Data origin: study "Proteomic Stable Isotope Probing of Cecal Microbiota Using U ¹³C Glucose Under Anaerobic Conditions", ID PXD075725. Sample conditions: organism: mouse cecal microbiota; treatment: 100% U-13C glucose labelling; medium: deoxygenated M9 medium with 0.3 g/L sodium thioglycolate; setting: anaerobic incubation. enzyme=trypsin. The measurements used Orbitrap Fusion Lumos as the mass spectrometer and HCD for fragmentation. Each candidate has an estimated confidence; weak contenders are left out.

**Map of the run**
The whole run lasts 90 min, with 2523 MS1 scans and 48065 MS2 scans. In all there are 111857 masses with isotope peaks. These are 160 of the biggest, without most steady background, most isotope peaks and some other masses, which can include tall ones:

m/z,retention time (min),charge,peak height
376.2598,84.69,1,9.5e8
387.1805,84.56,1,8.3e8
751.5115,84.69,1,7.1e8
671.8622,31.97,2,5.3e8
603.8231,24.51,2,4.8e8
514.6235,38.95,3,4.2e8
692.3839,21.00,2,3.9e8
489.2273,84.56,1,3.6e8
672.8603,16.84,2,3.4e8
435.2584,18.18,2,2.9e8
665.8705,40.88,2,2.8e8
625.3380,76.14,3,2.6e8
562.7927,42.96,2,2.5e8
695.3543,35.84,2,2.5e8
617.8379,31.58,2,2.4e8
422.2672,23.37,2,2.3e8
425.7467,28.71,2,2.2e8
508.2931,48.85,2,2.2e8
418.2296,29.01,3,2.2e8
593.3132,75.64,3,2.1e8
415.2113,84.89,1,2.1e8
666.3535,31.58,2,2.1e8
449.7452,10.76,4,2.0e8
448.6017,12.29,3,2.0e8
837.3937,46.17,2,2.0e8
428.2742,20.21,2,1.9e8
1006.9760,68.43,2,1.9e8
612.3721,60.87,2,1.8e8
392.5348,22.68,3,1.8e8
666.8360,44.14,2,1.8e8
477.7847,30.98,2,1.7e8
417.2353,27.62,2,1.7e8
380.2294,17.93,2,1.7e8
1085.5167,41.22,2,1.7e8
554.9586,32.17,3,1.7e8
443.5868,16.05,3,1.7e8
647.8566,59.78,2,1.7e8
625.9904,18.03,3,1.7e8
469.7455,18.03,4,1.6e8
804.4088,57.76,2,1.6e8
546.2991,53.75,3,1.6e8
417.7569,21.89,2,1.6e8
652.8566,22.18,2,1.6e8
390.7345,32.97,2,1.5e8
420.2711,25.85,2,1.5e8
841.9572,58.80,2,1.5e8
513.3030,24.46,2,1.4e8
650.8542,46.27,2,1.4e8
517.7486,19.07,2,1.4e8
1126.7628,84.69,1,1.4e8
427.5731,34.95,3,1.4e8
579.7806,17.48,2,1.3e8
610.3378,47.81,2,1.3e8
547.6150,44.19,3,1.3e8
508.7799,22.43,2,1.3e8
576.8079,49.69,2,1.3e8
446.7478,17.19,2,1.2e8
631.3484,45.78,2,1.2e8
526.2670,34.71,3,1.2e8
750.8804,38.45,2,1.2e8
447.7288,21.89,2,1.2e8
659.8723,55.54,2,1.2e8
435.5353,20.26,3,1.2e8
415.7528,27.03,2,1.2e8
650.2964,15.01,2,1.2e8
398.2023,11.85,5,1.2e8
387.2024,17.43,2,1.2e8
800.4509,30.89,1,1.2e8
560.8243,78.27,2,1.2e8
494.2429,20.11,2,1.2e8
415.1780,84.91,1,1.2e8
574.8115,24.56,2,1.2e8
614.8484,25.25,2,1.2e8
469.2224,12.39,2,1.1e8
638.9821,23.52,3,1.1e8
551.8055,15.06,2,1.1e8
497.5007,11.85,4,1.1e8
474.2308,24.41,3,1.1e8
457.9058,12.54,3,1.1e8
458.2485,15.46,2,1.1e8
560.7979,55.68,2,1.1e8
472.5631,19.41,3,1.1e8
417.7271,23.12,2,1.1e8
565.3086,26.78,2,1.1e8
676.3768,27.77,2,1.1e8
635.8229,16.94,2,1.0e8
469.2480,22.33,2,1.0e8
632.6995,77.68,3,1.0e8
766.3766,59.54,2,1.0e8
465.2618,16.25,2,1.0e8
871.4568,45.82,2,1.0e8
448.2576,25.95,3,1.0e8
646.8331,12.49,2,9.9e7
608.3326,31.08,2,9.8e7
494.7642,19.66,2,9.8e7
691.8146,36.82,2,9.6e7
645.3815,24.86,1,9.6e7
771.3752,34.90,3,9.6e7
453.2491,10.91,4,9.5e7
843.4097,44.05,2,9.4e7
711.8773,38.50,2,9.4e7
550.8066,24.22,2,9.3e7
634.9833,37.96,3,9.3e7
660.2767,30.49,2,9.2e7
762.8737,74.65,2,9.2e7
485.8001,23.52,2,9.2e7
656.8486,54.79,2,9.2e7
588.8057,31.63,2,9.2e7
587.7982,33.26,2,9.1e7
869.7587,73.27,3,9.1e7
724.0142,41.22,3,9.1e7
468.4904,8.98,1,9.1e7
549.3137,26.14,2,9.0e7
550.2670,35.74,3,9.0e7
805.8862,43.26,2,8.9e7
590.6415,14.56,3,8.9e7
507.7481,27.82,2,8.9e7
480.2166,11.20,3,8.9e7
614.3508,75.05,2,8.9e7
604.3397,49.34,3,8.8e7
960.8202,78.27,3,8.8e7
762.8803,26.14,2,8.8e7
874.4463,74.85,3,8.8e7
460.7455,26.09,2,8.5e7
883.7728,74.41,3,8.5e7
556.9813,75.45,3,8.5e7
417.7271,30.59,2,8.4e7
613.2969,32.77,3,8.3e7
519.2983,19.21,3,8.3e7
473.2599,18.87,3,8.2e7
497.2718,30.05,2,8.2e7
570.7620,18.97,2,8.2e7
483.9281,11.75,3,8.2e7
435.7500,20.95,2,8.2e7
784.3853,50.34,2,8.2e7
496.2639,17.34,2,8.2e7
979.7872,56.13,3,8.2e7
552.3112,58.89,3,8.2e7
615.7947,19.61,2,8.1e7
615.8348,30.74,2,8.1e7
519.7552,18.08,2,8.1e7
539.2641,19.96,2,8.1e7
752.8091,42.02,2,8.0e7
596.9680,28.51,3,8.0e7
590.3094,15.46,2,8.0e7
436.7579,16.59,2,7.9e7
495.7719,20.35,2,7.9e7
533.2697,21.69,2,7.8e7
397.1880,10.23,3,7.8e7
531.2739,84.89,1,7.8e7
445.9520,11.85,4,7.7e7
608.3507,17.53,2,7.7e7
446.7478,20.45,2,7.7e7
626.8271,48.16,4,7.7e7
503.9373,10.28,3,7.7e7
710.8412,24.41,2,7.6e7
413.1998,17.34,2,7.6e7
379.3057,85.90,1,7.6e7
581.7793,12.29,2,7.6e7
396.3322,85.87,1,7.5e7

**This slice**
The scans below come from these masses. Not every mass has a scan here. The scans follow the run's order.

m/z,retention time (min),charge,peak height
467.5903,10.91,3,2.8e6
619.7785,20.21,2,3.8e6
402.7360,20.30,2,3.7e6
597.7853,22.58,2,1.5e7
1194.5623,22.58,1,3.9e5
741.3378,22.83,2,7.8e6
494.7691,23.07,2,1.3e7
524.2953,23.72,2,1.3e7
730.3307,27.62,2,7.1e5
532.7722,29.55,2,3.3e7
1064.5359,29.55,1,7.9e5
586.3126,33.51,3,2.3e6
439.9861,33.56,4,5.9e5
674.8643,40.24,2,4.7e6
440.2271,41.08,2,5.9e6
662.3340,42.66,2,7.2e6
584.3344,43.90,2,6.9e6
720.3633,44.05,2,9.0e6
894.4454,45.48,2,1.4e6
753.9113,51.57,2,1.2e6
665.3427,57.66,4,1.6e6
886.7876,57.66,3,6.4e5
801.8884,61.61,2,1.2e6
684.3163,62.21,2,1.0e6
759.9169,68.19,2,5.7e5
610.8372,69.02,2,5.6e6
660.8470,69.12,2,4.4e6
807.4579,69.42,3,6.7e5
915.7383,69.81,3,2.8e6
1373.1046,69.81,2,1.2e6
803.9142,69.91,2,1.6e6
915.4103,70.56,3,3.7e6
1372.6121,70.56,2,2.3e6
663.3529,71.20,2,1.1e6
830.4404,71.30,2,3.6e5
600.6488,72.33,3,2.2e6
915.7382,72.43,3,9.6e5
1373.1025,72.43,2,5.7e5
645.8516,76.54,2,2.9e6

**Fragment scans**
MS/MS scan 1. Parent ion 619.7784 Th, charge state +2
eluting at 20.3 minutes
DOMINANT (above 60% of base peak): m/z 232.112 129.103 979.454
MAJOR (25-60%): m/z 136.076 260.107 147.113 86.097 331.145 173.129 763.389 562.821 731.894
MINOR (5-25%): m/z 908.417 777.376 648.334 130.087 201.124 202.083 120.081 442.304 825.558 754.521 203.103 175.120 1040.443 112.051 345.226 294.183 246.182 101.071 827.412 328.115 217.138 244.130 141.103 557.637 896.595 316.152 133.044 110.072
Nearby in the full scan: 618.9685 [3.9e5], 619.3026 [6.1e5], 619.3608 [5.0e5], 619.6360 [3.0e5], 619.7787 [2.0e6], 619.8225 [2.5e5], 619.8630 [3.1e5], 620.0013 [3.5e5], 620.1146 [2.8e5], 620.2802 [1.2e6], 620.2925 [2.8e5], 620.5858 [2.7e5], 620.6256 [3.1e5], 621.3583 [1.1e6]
Fragment annotation:
86.097	immonium L/I
133.044	a1
175.120	y1
232.112	a2
260.107	b2
331.145	b3
345.226	y3
648.334	y6
777.376	y7
908.417	y8
979.454	y9
Peptide call: C(cam)VAMESTDGLR
Certainty: secure

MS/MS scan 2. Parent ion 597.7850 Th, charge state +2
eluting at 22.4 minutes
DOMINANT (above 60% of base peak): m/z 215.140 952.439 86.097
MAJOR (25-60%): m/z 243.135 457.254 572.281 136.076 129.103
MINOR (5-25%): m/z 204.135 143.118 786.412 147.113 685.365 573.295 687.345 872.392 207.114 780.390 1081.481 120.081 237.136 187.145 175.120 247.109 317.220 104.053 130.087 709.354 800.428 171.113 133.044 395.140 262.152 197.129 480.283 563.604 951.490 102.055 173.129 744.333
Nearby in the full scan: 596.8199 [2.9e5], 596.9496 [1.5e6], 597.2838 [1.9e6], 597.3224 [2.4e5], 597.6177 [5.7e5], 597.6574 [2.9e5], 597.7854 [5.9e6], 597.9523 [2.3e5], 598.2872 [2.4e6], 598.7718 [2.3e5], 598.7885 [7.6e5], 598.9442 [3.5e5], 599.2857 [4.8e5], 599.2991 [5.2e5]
Fragment annotation:
86.097	immonium L/I
102.055	immonium E
129.103	y1-H2O
130.087	y1-NH3
136.076	immonium Y
143.118	int. LG-CO
147.113	y1
171.113	int. LG
204.135	y2
215.140	a2
243.135	b2
317.220	y3
480.283	y4
709.354	y6
780.390	y7
952.439	y9
1081.481	y10
Peptide call: LEGDANDYLGK
Certainty: secure

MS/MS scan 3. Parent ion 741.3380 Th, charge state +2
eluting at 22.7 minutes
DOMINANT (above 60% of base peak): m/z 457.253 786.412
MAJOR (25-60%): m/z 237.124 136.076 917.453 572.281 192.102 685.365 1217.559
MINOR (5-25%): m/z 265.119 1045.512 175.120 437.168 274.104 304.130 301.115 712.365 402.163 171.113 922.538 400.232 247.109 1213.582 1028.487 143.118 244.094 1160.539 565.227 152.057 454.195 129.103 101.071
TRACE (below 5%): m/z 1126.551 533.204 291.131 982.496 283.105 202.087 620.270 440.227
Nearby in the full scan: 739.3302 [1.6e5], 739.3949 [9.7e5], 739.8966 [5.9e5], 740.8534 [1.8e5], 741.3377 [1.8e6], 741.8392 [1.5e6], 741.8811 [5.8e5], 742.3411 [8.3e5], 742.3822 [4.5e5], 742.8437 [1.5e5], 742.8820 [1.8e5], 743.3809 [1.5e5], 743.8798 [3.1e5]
Fragment annotation:
101.071	immonium Q
136.076	immonium Y
175.120	y1
237.124	a2
244.094	int. DQ
247.109	b2-H2O
265.119	b2
274.104	int. TGD
301.115	int. GDQ
304.130	b3-H2O
400.232	y3
402.163	int. TGDQ
437.168	b4
440.227	y4-NH3
457.253	y4
565.227	b5
572.281	y5
685.365	y6
786.412	y7
917.453	y8
1028.487	y9-NH3
1045.512	y9
1160.539	y10
1217.559	y11
Peptide call: YTGDQMTLDGPQR
Certainty: secure

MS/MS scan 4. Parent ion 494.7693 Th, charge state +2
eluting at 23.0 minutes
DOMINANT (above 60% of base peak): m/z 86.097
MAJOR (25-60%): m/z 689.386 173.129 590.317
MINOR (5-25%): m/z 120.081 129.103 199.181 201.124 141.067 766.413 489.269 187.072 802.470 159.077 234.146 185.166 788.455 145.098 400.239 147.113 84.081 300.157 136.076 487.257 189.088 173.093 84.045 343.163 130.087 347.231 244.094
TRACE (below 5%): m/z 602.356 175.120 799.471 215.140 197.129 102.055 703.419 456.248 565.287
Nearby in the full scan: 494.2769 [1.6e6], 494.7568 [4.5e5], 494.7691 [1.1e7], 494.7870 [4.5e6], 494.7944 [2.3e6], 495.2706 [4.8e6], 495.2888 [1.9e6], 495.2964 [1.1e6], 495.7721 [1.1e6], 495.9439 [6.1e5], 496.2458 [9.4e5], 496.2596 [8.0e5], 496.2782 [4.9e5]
Fragment annotation:
84.045	immonium E-H2O
84.081	immonium K-NH3
86.097	immonium L/I
102.055	immonium E
129.103	y1-H2O
130.087	y1-NH3
147.113	y1
159.077	a2
173.129	int. IS-CO
187.072	b2
201.124	int. IS
234.146	y2
244.094	int. NE
300.157	b3
343.163	int. VNE
347.231	y3
456.248	int. IVNE
590.317	y5
689.386	y6
802.470	y7
Peptide call: ADIVNEISK
Certainty: secure

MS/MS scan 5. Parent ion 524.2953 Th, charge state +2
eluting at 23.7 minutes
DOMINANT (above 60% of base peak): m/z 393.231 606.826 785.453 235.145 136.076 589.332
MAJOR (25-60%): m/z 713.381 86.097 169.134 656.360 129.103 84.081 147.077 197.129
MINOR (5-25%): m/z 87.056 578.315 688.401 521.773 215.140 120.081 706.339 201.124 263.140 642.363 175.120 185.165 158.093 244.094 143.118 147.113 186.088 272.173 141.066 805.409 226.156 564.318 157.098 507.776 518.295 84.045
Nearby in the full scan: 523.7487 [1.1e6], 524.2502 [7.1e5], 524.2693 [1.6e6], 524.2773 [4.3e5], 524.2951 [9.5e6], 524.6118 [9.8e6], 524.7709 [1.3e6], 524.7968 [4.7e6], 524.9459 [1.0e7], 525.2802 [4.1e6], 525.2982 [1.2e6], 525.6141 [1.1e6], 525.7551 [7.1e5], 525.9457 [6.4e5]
Fragment annotation:
84.045	immonium E-H2O
86.097	immonium L/I
136.076	immonium Y
158.093	y1-NH3
169.134	int. VP-CO
175.120	y1
197.129	int. VP
215.140	int. TI
235.145	a2
263.140	b2
393.231	y7^2
518.295	y4
589.332	y5
688.401	y6
785.453	y7
Peptide call: YVPVAETIR
Certainty: secure

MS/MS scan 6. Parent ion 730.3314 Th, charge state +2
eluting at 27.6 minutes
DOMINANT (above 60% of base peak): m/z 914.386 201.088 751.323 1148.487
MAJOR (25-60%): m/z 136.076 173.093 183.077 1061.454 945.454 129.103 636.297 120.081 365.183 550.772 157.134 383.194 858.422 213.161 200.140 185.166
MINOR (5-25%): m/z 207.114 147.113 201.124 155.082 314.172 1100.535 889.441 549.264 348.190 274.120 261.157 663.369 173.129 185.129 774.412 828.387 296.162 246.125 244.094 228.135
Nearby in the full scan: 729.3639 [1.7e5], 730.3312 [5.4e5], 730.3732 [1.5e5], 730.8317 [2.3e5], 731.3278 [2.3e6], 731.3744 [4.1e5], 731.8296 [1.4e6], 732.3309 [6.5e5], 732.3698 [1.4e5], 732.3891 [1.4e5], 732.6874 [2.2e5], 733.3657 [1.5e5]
Fragment annotation:
129.103	y1-H2O
147.113	y1
261.157	y2
858.422	y7
945.454	y8
Peptide call: N(deam)GENVSPEELENK
Certainty: uncertain
Could also be: NGEN(deam)VSPEELENK, outside chance

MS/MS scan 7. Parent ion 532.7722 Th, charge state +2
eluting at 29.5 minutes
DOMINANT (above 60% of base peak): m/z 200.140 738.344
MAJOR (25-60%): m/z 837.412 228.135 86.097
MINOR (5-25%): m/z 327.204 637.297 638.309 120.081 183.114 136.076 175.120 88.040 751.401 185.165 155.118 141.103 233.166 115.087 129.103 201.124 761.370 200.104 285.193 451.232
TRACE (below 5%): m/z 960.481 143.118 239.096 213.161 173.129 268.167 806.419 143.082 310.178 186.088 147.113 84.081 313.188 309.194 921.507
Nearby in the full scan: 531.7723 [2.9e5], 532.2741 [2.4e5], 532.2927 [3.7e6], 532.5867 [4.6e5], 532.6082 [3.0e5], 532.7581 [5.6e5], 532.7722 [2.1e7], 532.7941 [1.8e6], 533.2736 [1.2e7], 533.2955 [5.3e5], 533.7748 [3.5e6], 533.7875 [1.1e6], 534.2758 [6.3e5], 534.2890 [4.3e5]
Fragment annotation:
86.097	immonium L/I
120.081	immonium F
173.129	int. VT-CO
175.120	y1
183.114	int. VT-H2O
185.165	int. LV-CO
200.140	a2
201.124	int. VT
213.161	int. LV
228.135	b2
309.194	b3-H2O
310.178	b3-NH3
327.204	b3
451.232	y3
637.297	y5
738.344	y6
837.412	y7
Peptide call: NLVTGEFER
Certainty: probable
Probable co-eluting peptide: AAGLIAEYAGK (2+), giving b2 143.082, y1 147.113, b3 200.104, b4 313.188, y7 751.401, y9 921.507

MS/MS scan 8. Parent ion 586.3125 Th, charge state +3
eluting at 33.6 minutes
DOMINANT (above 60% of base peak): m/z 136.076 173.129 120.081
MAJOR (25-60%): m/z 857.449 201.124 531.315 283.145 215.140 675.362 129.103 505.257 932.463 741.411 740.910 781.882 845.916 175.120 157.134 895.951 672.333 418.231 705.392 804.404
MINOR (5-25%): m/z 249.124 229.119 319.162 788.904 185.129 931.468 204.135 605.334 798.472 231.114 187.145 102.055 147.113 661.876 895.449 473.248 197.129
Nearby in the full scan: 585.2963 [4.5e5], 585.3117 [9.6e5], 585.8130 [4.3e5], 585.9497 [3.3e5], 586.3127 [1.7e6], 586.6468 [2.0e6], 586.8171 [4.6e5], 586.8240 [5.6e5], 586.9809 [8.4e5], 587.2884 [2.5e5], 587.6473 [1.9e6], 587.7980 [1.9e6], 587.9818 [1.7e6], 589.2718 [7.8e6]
Fragment annotation:
102.055	a1
120.081	immonium F
129.103	y1-H2O
147.113	y1
204.135	y2
249.124	a2
605.334	y12^2
661.876	y13^2
705.392	y14^2
740.910	y15^2
741.411	y15^2 iso1
Peptide call: EFASLEGDKILVHGGGK
Certainty: probable

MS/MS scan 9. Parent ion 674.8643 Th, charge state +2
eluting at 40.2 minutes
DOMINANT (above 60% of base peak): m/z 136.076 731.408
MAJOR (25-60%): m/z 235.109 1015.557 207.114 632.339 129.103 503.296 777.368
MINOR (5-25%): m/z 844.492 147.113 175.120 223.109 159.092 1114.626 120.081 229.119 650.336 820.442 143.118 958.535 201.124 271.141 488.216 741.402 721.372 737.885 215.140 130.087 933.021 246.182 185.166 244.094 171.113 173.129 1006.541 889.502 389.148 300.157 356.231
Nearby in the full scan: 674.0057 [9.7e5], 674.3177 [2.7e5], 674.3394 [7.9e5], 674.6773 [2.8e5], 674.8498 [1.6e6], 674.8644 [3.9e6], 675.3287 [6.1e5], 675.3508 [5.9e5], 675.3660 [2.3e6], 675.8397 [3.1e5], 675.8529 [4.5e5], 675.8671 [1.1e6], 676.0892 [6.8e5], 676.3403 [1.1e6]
Fragment annotation: -
Peptide call: not identified

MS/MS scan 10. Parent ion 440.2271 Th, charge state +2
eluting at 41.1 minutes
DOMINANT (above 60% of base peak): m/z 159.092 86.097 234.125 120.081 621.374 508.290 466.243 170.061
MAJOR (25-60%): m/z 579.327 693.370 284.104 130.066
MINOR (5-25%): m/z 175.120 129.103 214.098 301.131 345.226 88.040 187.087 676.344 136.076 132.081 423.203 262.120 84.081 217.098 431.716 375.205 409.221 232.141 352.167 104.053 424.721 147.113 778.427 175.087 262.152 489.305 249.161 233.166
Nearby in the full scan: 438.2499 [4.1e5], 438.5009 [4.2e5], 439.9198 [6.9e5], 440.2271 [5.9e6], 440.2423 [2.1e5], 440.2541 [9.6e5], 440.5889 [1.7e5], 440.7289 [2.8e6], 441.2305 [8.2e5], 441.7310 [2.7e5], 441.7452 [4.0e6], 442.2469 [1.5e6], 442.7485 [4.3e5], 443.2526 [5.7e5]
Fragment annotation:
86.097	immonium L/I
120.081	immonium F
159.092	immonium W
175.120	y1
262.152	y2
284.104	b2-NH3
301.131	b2
409.221	y3
431.716	p-NH3^2
466.243	y4
579.327	y5
676.344	y6-NH3
693.370	y6
Peptide call: WNLGFSR
Certainty: secure

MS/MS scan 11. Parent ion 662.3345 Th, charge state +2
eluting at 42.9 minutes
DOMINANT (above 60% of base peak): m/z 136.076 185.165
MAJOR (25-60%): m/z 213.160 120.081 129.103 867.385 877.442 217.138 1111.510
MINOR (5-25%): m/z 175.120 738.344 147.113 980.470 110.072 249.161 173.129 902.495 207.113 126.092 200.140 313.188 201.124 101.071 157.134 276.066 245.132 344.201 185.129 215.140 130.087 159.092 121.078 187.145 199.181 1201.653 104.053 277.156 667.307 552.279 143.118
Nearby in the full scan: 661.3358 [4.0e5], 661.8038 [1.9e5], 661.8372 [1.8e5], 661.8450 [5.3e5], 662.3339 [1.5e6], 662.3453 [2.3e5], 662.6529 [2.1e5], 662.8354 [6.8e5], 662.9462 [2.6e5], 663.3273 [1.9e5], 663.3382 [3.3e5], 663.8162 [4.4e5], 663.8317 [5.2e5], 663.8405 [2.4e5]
Fragment annotation:
104.053	immonium M
120.081	immonium F
129.103	y1-H2O
130.087	y1-NH3
147.113	y1
185.165	a2
213.160	b2
217.138	int. IM-CO
245.132	int. IM
344.201	b3
552.279	y5
667.307	y6
738.344	y7
867.385	y8
980.470	y9
1111.510	y10
Peptide call: VIMLEADNSFGK
Certainty: secure

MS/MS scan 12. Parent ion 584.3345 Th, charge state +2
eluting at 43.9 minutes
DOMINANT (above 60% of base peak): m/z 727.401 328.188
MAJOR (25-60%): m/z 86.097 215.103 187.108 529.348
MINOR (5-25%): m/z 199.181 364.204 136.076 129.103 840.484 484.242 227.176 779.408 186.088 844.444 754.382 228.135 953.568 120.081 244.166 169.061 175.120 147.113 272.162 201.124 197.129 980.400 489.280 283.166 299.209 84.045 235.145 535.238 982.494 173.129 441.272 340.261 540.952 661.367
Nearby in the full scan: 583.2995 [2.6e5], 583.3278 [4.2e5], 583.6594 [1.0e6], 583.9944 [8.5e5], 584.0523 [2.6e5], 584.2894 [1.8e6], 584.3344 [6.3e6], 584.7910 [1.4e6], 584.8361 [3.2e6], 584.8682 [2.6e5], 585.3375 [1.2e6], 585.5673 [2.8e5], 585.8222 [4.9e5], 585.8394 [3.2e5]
Fragment annotation:
84.045	immonium E-H2O
86.097	immonium L/I
129.103	y1-H2O
147.113	y1
187.108	a2
199.181	int. II-CO
215.103	b2
227.176	int. II
244.166	y2
328.188	b3
364.204	y7^2
441.272	b4
484.242	int. PGSEL
727.401	y7
840.484	y8
953.568	y9
Peptide call: DVIIPGSELPK
Certainty: secure

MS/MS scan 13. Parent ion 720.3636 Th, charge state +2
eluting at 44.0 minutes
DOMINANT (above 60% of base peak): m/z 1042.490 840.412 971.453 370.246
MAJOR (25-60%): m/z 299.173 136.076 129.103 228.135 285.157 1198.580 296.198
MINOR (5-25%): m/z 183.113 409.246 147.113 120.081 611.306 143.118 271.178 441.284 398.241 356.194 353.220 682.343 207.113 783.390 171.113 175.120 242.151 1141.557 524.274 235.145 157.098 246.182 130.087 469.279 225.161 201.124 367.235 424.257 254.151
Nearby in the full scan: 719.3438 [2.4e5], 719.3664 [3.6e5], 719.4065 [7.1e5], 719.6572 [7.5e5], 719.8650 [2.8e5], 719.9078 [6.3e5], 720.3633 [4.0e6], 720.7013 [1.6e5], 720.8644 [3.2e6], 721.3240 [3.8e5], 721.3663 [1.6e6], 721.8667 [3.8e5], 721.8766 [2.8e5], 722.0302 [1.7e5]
Fragment annotation:
129.103	y1-H2O
130.087	y1-NH3
136.076	immonium Y
143.118	int. GI-CO
147.113	y1
157.098	int. GV
171.113	int. GI
228.135	int. GIG
242.151	b3
246.182	y2
271.178	a4
299.173	b4
370.246	a5
398.241	b5
409.246	y3
441.284	a6
469.279	b6
524.274	y4
783.390	y7
840.412	y8
971.453	y9
1042.490	y10
1141.557	y11
1198.580	y12
Peptide call: AGIGVAMGSATDYVK
Certainty: secure

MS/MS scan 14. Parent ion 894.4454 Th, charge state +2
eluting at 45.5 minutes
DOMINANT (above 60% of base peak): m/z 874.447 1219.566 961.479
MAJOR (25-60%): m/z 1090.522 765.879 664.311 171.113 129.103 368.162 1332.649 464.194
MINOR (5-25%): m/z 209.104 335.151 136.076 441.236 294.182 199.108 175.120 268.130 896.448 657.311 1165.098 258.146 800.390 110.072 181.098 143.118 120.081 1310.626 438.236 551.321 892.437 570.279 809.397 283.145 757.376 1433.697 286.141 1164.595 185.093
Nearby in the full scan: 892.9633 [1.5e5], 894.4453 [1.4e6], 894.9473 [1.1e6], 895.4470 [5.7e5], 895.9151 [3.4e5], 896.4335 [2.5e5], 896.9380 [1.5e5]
Fragment annotation:
143.118	a2
171.113	b2
175.120	y1
181.098	int. PT-H2O
185.093	int. SP
199.108	int. PT
258.146	b3
268.130	int. SPT-H2O
286.141	int. SPT
335.151	y2
438.236	b5-H2O
441.236	int. PTIE
464.194	y3
551.321	b6-H2O
570.279	int. PTIEE
657.311	int. PTIEES
664.311	y5
765.879	y13^2
800.390	y14-H2O^2
809.397	y14^2
874.447	y7
961.479	y8
1090.522	y9
1219.566	y10
1332.649	y11
1433.697	y12
Peptide call: VASPTIEESPISIEC(cam)R
Certainty: secure

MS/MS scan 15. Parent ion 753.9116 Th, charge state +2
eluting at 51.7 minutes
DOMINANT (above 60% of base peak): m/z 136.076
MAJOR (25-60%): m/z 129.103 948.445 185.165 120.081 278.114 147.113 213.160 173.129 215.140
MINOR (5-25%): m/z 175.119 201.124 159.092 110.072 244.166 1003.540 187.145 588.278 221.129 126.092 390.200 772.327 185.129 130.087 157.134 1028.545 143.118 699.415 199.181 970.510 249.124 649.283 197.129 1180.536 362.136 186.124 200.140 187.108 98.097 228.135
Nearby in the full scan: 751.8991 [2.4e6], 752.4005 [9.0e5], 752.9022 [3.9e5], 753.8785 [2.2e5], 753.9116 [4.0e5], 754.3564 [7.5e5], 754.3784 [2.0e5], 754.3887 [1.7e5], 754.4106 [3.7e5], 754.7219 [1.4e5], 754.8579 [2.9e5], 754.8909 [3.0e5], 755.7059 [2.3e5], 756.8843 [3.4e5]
Fragment annotation:
129.103	y1-H2O
130.087	y1-NH3
136.076	immonium Y
147.113	y1
278.114	b2
1003.540	y10
Peptide call: YNILTTSGNPLSVK
Certainty: uncertain

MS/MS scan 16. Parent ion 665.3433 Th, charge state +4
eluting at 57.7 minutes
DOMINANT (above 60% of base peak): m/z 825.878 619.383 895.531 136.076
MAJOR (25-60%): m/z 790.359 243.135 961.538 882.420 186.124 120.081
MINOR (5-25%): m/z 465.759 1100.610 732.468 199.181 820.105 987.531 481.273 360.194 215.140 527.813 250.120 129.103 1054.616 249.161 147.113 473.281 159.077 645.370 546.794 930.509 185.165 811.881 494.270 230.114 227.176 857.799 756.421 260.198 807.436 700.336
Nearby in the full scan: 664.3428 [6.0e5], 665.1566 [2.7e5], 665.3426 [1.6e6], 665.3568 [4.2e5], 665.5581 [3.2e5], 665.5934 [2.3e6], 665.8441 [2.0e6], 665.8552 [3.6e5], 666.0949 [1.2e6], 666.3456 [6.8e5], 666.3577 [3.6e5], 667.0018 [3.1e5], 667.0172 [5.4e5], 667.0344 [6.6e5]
Fragment annotation:
120.081	immonium F
129.103	y1-H2O
136.076	immonium Y
147.113	y1
159.077	b2
230.114	b3
260.198	y2
360.194	int. PYV
473.281	int. LPYV
619.383	y5
732.468	y6
790.359	b16^2
825.878	b17^2
882.420	b18^2
895.531	y7
Peptide call: TGAAFSTGHIPHGC(cam)ANAIYLPYVIK
Certainty: probable

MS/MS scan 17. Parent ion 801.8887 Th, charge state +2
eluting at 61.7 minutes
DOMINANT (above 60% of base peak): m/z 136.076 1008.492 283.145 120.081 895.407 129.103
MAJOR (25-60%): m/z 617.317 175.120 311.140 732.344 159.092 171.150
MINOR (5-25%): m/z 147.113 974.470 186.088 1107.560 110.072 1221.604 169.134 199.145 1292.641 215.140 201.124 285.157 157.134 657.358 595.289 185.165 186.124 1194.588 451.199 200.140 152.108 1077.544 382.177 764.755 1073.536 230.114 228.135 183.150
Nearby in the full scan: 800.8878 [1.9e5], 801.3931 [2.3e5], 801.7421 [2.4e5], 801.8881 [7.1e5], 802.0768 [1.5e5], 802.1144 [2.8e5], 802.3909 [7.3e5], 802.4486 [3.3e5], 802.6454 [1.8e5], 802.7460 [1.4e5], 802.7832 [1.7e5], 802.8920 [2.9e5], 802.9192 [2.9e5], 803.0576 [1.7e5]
Fragment annotation:
120.081	immonium F
136.076	immonium Y
159.092	immonium W
175.120	y1
186.088	int. AN
283.145	a2
285.157	int. ANV
311.140	b2
382.177	b3
595.289	b5
617.317	y5
732.344	y6
895.407	y7
1008.492	y8
1107.560	y9
1221.604	y10
1292.641	y11
Peptide call: FYANVLYDGAQWR
Certainty: secure

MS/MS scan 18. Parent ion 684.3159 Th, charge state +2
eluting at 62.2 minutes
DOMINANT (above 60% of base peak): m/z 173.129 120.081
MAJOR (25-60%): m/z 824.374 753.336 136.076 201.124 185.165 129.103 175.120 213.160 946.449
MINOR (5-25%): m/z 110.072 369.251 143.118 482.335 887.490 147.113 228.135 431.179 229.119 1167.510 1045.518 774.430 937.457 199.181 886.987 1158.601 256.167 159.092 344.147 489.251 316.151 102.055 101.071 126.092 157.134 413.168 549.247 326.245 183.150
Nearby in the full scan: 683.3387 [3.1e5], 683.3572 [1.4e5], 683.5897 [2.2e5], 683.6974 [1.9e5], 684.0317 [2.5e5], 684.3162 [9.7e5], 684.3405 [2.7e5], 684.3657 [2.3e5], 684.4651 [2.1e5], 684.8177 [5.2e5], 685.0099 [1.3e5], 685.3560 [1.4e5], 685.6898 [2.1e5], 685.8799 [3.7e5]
Fragment annotation:
102.055	immonium E
120.081	immonium F
173.129	a2
175.120	y1
201.124	b2
229.119	int. LD
316.151	b3
344.147	int. LDD
413.168	b4-H2O
431.179	b4
549.247	y4
753.336	y6
824.374	y7
937.457	y8
1167.510	y10
Peptide call: SLDDLAGFMNER
Certainty: secure

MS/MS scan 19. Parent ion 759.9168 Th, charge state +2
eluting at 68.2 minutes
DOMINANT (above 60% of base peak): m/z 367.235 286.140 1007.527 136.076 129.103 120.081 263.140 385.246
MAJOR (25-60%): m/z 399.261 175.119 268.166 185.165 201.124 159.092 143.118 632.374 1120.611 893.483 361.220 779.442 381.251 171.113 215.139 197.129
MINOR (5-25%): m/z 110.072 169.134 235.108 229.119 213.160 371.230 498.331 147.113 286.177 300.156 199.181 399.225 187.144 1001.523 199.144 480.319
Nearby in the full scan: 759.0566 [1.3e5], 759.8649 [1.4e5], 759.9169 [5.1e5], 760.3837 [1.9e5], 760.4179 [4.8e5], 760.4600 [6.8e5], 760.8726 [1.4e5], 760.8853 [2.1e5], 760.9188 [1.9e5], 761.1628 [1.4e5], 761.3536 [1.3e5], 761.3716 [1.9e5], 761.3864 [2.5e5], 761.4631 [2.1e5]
Fragment annotation:
120.081	immonium F
143.118	a2
171.113	b2
175.119	y1
286.140	b3
300.156	int. ADL
361.220	y3
371.230	a4
399.225	b4
632.374	y6
779.442	y7
893.483	y8
1007.527	y9
1120.611	y10
Peptide call: VADLLNNFSAISVR
Certainty: secure

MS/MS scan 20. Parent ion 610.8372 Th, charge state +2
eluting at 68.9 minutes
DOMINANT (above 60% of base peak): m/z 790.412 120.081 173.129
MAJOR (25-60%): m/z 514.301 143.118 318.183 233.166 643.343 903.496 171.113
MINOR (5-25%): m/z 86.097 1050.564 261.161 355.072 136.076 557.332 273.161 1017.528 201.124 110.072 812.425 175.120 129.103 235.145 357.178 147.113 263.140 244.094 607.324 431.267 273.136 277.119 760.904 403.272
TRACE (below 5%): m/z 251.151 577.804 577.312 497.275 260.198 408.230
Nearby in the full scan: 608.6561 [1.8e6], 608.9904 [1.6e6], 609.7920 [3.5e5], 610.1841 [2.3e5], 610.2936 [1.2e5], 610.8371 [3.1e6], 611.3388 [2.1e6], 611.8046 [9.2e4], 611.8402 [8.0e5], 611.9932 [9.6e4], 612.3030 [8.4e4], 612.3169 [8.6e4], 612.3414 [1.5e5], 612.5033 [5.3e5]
Fragment annotation:
86.097	immonium L/I
120.081	immonium F
143.118	a2
171.113	b2
175.120	y1
233.166	int. FL-CO
261.161	int. FL
277.119	int. FE
318.183	b3
403.272	a4
408.230	int. FLF
431.267	b4
497.275	y4-NH3
514.301	y4
643.343	y5
790.412	y6
903.496	y7
1050.564	y8
Peptide call: AVFLFEPLER
Certainty: secure

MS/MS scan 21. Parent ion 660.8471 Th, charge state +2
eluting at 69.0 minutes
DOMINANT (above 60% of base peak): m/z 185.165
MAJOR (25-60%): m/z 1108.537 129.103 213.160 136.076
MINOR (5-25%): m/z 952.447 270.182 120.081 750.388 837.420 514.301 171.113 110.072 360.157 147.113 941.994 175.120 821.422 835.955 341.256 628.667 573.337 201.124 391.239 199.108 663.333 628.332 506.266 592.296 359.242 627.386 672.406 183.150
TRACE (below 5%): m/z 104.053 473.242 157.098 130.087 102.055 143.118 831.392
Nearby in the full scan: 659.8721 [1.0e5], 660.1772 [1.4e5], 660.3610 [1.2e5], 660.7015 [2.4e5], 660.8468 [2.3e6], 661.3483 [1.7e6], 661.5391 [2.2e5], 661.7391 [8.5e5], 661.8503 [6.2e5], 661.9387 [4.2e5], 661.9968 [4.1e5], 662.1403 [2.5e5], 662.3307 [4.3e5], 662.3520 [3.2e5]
Fragment annotation:
104.053	immonium M
120.081	immonium F
129.103	y1-H2O
130.087	y1-NH3
147.113	y1
157.098	int. VG
185.165	a2
213.160	b2
270.182	b3
360.157	int. PFD
391.239	y3
473.242	int. PFDL
506.266	y4
750.388	y6
837.420	y7
952.447	y8
1108.537	y10
Peptide call: LVGVDSPFDLMK
Certainty: secure

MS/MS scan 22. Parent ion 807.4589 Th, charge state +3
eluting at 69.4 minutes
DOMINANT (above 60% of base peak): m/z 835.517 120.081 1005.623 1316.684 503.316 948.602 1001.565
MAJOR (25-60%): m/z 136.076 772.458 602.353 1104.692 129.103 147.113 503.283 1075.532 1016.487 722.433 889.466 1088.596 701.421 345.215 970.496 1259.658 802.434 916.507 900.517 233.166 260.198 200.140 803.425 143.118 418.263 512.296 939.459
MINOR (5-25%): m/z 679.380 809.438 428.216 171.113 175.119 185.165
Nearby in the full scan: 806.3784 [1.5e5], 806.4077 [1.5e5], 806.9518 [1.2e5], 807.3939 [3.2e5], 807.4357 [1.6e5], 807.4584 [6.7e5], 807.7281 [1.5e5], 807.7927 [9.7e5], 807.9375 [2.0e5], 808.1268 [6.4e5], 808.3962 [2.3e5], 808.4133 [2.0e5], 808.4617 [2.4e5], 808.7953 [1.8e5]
Fragment annotation:
129.103	y1-H2O
143.118	int. LG-CO
147.113	y1
171.113	int. LG
260.198	y2
418.263	b8^2
503.283	y4
503.316	b10^2
512.296	b5
602.353	y5
701.421	y6
722.433	b7
772.458	y7
835.517	b8
900.517	y8
948.602	b9
1001.565	y9
1005.623	b10
1088.596	y10
1104.692	b11
1259.658	y12
1316.684	y13
Peptide call: NAGRIPLILGVGGNSTQAVVNELK
Certainty: secure

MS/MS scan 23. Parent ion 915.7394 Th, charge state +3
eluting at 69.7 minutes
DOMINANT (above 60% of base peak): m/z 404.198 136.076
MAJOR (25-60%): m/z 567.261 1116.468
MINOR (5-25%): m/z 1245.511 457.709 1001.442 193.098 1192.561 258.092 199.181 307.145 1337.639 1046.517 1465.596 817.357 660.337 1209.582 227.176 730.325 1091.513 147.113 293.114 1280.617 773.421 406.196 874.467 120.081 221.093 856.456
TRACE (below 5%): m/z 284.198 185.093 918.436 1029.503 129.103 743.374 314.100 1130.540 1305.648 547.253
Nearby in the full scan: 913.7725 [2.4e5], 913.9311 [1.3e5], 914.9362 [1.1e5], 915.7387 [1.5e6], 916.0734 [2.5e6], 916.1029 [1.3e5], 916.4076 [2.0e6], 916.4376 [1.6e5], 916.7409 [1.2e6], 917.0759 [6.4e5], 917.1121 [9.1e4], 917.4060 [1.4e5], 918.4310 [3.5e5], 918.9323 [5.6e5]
Fragment annotation:
120.081	immonium F
129.103	y1-H2O
136.076	immonium Y
147.113	y1
185.093	int. SP
193.098	int. GY-CO
199.181	a2
221.093	int. GY
227.176	b2
258.092	int. PC(cam)
284.198	b3
293.114	int. YE
307.145	y2
404.198	y3
457.709	y7^2
567.261	y4
660.337	b6
730.325	y5
773.421	b7
817.357	y6
856.456	b8-H2O
874.467	b8
1001.442	y8
1046.517	b10
1116.468	y9
1192.561	b11-NH3
1209.582	b11
1245.511	y10
1280.617	b12
1337.639	b13
1465.596	y12
Peptide call: IIGFNDLTN(deam)GYAGYEDSPSYYPC(cam)K
Certainty: probable

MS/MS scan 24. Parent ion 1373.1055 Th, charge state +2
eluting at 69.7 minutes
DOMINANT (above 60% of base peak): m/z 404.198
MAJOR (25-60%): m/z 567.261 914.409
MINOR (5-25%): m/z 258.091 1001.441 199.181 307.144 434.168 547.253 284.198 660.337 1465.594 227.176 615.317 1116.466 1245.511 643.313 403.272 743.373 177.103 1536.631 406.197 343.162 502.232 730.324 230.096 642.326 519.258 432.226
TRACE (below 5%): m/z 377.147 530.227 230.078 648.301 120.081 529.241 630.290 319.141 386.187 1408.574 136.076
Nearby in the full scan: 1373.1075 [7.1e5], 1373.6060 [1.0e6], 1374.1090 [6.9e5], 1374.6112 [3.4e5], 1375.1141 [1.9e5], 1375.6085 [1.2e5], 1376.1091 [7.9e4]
Same neutral mass as scan 23, at another charge and at about the same time. Shared peaks include that scan's y2, y3, y4, y5, y8, y9, y10 and y12.
Fragment annotation:
120.081	immonium F
136.076	immonium Y
199.181	a2
227.176	b2
230.078	int. ND
230.096	int. PC(cam)-CO
258.091	int. PC(cam)
284.198	b3
307.144	y2
319.141	int. GFN
343.162	int. NDL
377.147	int. FND
386.187	y3-H2O
404.198	y3
432.226	int. IGFN
434.168	int. GFND
567.261	y4
642.326	b6-H2O
643.313	b6-NH3
660.337	b6
730.324	y5
914.409	y7
1001.441	y8
1116.466	y9
1245.511	y10
1408.574	y11
1465.594	y12
1536.631	y13
Peptide call: IIGFNDLTN(deam)GYAGYEDSPSYYPC(cam)K
Certainty: probable

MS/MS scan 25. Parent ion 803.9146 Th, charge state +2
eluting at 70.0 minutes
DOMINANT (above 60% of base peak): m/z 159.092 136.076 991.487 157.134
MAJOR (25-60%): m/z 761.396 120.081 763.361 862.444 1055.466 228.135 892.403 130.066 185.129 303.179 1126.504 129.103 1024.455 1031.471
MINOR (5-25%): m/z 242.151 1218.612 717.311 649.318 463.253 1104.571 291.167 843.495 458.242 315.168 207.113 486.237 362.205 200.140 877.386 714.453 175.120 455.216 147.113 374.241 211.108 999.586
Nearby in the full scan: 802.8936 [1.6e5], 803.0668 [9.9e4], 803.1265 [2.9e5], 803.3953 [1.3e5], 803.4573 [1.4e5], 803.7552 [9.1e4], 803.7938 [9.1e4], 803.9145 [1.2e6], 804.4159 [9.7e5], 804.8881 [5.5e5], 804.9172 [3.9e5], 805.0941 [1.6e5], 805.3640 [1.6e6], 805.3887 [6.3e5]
Fragment annotation:
120.081	immonium F
157.134	a2
175.120	y1
185.129	b2
242.151	b3
303.179	y3
486.237	b5-NH3
761.396	y7
862.444	y8
991.487	y9
1104.571	y10
1218.612	y11
Peptide call: ALGFNIETPVFDGAR
Certainty: secure

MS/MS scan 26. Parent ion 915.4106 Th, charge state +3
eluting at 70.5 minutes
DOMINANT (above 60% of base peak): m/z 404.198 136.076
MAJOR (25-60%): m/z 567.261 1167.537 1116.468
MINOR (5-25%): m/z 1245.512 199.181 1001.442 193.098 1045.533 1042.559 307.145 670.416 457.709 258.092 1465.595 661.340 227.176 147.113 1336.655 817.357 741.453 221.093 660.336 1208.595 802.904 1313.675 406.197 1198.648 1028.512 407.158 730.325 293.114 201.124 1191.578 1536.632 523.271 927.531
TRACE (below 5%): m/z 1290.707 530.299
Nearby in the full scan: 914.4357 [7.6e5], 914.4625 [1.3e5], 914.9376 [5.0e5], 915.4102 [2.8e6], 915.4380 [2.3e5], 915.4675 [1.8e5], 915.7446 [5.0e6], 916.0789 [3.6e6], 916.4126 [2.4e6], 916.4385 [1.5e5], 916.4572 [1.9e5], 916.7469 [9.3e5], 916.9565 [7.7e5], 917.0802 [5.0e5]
Compared with scan 23, this peptide measures about 0.99 Da lighter. The peaks in common include that scan's y4, y5, y6, y7^2, y8, y9, y10 and y12. Shifted by that mass: scan 23's b10 to 1045.533, b11 to 1208.595, b13 to 1336.655.
Fragment annotation:
136.076	immonium Y
147.113	y1
193.098	int. GY-CO
199.181	a2
221.093	int. GY
227.176	b2
258.092	int. PC(cam)
293.114	int. YE
307.145	y2
404.198	y3
457.709	y7^2
567.261	y4
660.336	b6
730.325	y5
817.357	y6
1001.442	y8
1028.512	b10-NH3
1045.533	b10
1116.468	y9
1191.578	b11-NH3
1208.595	b11
1245.512	y10
1336.655	b13
1465.595	y12
1536.632	y13
Peptide call: IIGFNDLTNGYAGYEDSPSYYPC(cam)K
Certainty: secure

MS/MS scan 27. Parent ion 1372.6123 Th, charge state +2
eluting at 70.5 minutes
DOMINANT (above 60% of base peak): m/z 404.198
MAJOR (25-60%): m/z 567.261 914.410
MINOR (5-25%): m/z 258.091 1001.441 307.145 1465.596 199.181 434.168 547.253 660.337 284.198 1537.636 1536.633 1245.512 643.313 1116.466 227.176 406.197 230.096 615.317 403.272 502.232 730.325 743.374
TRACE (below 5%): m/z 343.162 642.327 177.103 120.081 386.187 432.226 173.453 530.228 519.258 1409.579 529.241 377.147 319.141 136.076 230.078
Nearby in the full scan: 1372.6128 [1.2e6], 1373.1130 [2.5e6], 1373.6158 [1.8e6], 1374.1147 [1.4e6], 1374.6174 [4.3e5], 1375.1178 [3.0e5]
Same neutral mass as scan 26, in a different charge state and at about the same time. Recurring here: that scan's y3, y4, y5, y8, y9, y10, y12 and y13.
Fragment annotation:
120.081	immonium F
136.076	immonium Y
199.181	a2
227.176	b2
230.078	int. ND
230.096	int. PC(cam)-CO
258.091	int. PC(cam)
284.198	b3
307.145	y2
319.141	int. GFN
343.162	int. NDL
377.147	int. FND
386.187	y3-H2O
404.198	y3
432.226	int. IGFN
434.168	int. GFND
567.261	y4
642.327	b6-H2O
643.313	b6-NH3
660.337	b6
730.325	y5
914.410	y7
1001.441	y8
1116.466	y9
1245.512	y10
1465.596	y12
1536.633	y13
1537.636	y13 iso1
Peptide call: IIGFNDLTNGYAGYEDSPSYYPC(cam)K
Certainty: secure

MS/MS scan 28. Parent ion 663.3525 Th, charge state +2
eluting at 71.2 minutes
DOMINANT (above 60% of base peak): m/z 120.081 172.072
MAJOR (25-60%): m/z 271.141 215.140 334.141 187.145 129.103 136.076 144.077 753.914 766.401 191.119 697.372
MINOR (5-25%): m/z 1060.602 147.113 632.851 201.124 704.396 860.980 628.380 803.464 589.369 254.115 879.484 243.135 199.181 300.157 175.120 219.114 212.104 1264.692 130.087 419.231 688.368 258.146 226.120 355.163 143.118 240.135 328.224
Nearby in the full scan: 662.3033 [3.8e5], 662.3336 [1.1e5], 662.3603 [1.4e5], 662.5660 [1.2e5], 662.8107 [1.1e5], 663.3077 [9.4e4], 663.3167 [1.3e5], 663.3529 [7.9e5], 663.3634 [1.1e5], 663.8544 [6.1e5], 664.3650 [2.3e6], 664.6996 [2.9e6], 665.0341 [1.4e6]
Fragment annotation:
120.081	immonium F
129.103	y1-H2O
130.087	y1-NH3
147.113	y1
191.119	a2
219.114	b2
300.157	int. ADL
328.224	int. LIT
334.141	b3
766.401	y6
879.484	y7
Peptide call: FADLITIEEFK
Certainty: secure

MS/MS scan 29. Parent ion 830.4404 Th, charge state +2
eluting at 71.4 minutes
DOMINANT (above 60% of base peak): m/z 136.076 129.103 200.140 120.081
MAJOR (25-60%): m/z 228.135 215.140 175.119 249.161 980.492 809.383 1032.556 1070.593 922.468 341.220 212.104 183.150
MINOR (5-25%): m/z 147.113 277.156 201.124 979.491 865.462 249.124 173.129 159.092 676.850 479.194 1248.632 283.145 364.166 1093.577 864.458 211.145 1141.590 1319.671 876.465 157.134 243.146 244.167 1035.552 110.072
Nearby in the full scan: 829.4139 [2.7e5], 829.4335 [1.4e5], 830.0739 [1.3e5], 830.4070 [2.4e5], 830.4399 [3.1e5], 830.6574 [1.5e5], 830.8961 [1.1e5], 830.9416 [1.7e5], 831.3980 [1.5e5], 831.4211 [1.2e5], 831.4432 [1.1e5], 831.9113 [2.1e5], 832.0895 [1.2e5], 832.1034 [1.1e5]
Fragment annotation: -
Peptide call: no peptide assigned

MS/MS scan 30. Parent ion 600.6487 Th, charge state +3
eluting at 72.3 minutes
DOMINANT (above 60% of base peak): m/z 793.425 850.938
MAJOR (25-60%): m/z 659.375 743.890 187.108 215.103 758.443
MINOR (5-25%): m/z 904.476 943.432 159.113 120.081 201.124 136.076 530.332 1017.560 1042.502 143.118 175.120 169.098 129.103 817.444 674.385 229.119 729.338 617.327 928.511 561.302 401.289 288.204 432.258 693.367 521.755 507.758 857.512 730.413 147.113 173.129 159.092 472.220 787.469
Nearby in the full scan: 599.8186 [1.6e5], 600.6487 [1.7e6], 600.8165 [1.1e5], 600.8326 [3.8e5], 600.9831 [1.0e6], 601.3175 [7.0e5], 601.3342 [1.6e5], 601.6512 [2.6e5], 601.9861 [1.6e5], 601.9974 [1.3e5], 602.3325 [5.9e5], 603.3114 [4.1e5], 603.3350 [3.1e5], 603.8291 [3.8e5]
Fragment annotation:
173.129	int. VT-CO
175.120	y1
187.108	a2
201.124	int. VT
215.103	b2
229.119	int. VE
288.204	y2
401.289	y3
472.220	b8^2
521.755	b9^2
530.332	y4
659.375	y5
693.367	y11^2
743.890	y12^2
758.443	y6
793.425	y13^2
850.938	y14^2
857.512	y7
943.432	b8
1042.502	b9
Peptide call: VDVTRPC(cam)DVVEEILR
Certainty: secure

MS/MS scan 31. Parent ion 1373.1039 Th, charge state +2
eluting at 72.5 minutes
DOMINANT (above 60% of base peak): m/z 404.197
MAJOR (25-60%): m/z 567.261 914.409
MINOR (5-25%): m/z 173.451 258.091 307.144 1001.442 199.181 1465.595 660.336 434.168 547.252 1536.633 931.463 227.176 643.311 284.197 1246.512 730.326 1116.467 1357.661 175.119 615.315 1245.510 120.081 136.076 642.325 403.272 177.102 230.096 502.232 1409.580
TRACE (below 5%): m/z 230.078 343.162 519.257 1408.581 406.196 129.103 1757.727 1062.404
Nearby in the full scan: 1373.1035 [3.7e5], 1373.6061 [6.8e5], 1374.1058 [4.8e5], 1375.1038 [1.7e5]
Same neutral mass as scan 23, at another charge, but 3 min later. The peaks in common include scan 23's y2, y3, y4, y5, y8, y9, y10 and y12.
Fragment annotation:
120.081	immonium F
129.103	y1-H2O
136.076	immonium Y
199.181	a2
227.176	b2
230.078	int. ND
230.096	int. PC(cam)-CO
258.091	int. PC(cam)
284.197	b3
307.144	y2
343.162	int. NDL
404.197	y3
434.168	int. GFND
567.261	y4
642.325	b6-H2O
643.311	b6-NH3
660.336	b6
730.326	y5
914.409	y7
1001.442	y8
1116.467	y9
1245.510	y10
1246.512	y10 iso1
1408.581	y11
1409.580	y11 iso1
1465.595	y12
1536.633	y13
Peptide call: IIGFNDLTN(deam)GYAGYEDSPSYYPC(cam)K
Certainty: probable

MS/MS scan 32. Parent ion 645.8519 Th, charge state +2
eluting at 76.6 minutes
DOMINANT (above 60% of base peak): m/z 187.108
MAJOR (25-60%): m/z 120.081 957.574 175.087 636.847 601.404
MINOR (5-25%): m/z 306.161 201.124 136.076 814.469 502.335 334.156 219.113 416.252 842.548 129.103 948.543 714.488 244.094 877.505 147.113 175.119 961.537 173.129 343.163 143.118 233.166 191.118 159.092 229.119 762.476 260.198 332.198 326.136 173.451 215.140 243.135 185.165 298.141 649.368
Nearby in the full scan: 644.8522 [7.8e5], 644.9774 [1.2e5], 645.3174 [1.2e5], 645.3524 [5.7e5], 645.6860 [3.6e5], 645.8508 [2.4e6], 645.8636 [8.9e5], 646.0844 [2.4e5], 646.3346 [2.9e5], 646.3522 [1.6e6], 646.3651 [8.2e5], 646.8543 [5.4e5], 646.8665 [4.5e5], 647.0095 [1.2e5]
Fragment annotation:
120.081	immonium F
129.103	y1-H2O
147.113	y1
244.094	b2
260.198	y2
326.136	b3-NH3
343.163	b3
636.847	p-H2O^2
762.476	y6
877.505	y7
948.543	y8
Peptide call: QDVADFLEILK
Certainty: secure

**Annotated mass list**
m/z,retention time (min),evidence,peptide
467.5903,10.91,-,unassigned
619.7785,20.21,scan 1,C(cam)VAMESTDGLR
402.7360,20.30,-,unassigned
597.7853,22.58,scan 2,LEGDANDYLGK
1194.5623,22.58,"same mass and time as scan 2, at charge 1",LEGDANDYLGK
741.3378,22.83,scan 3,YTGDQMTLDGPQR
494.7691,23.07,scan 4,ADIVNEISK
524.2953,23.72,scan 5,YVPVAETIR
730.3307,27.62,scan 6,N(deam)GENVSPEELENK (uncertain)
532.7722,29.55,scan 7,NLVTGEFER
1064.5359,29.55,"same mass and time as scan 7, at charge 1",NLVTGEFER
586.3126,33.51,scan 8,EFASLEGDKILVHGGGK
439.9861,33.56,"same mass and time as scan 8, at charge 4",EFASLEGDKILVHGGGK
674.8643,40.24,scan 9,unassigned
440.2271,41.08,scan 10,WNLGFSR
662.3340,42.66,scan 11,VIMLEADNSFGK
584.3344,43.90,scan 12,DVIIPGSELPK
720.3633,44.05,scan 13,AGIGVAMGSATDYVK
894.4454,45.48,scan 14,VASPTIEESPISIEC(cam)R
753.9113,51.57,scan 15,YNILTTSGNPLSVK (uncertain)
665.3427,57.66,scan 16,TGAAFSTGHIPHGC(cam)ANAIYLPYVIK
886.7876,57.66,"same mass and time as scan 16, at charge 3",TGAAFSTGHIPHGC(cam)ANAIYLPYVIK
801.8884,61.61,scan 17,FYANVLYDGAQWR
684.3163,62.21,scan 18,SLDDLAGFMNER
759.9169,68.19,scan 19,VADLLNNFSAISVR
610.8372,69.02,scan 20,AVFLFEPLER
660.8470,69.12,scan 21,LVGVDSPFDLMK
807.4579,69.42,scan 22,NAGRIPLILGVGGNSTQAVVNELK
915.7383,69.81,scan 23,IIGFNDLTN(deam)GYAGYEDSPSYYPC(cam)K
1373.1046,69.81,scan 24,IIGFNDLTN(deam)GYAGYEDSPSYYPC(cam)K
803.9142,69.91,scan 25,ALGFNIETPVFDGAR
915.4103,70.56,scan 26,IIGFNDLTNGYAGYEDSPSYYPC(cam)K
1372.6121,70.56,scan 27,IIGFNDLTNGYAGYEDSPSYYPC(cam)K
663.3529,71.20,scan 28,FADLITIEEFK
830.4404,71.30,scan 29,unassigned
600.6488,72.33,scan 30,VDVTRPC(cam)DVVEEILR
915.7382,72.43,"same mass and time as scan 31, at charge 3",IIGFNDLTN(deam)GYAGYEDSPSYYPC(cam)K
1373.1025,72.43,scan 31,IIGFNDLTN(deam)GYAGYEDSPSYYPC(cam)K
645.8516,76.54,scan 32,QDVADFLEILK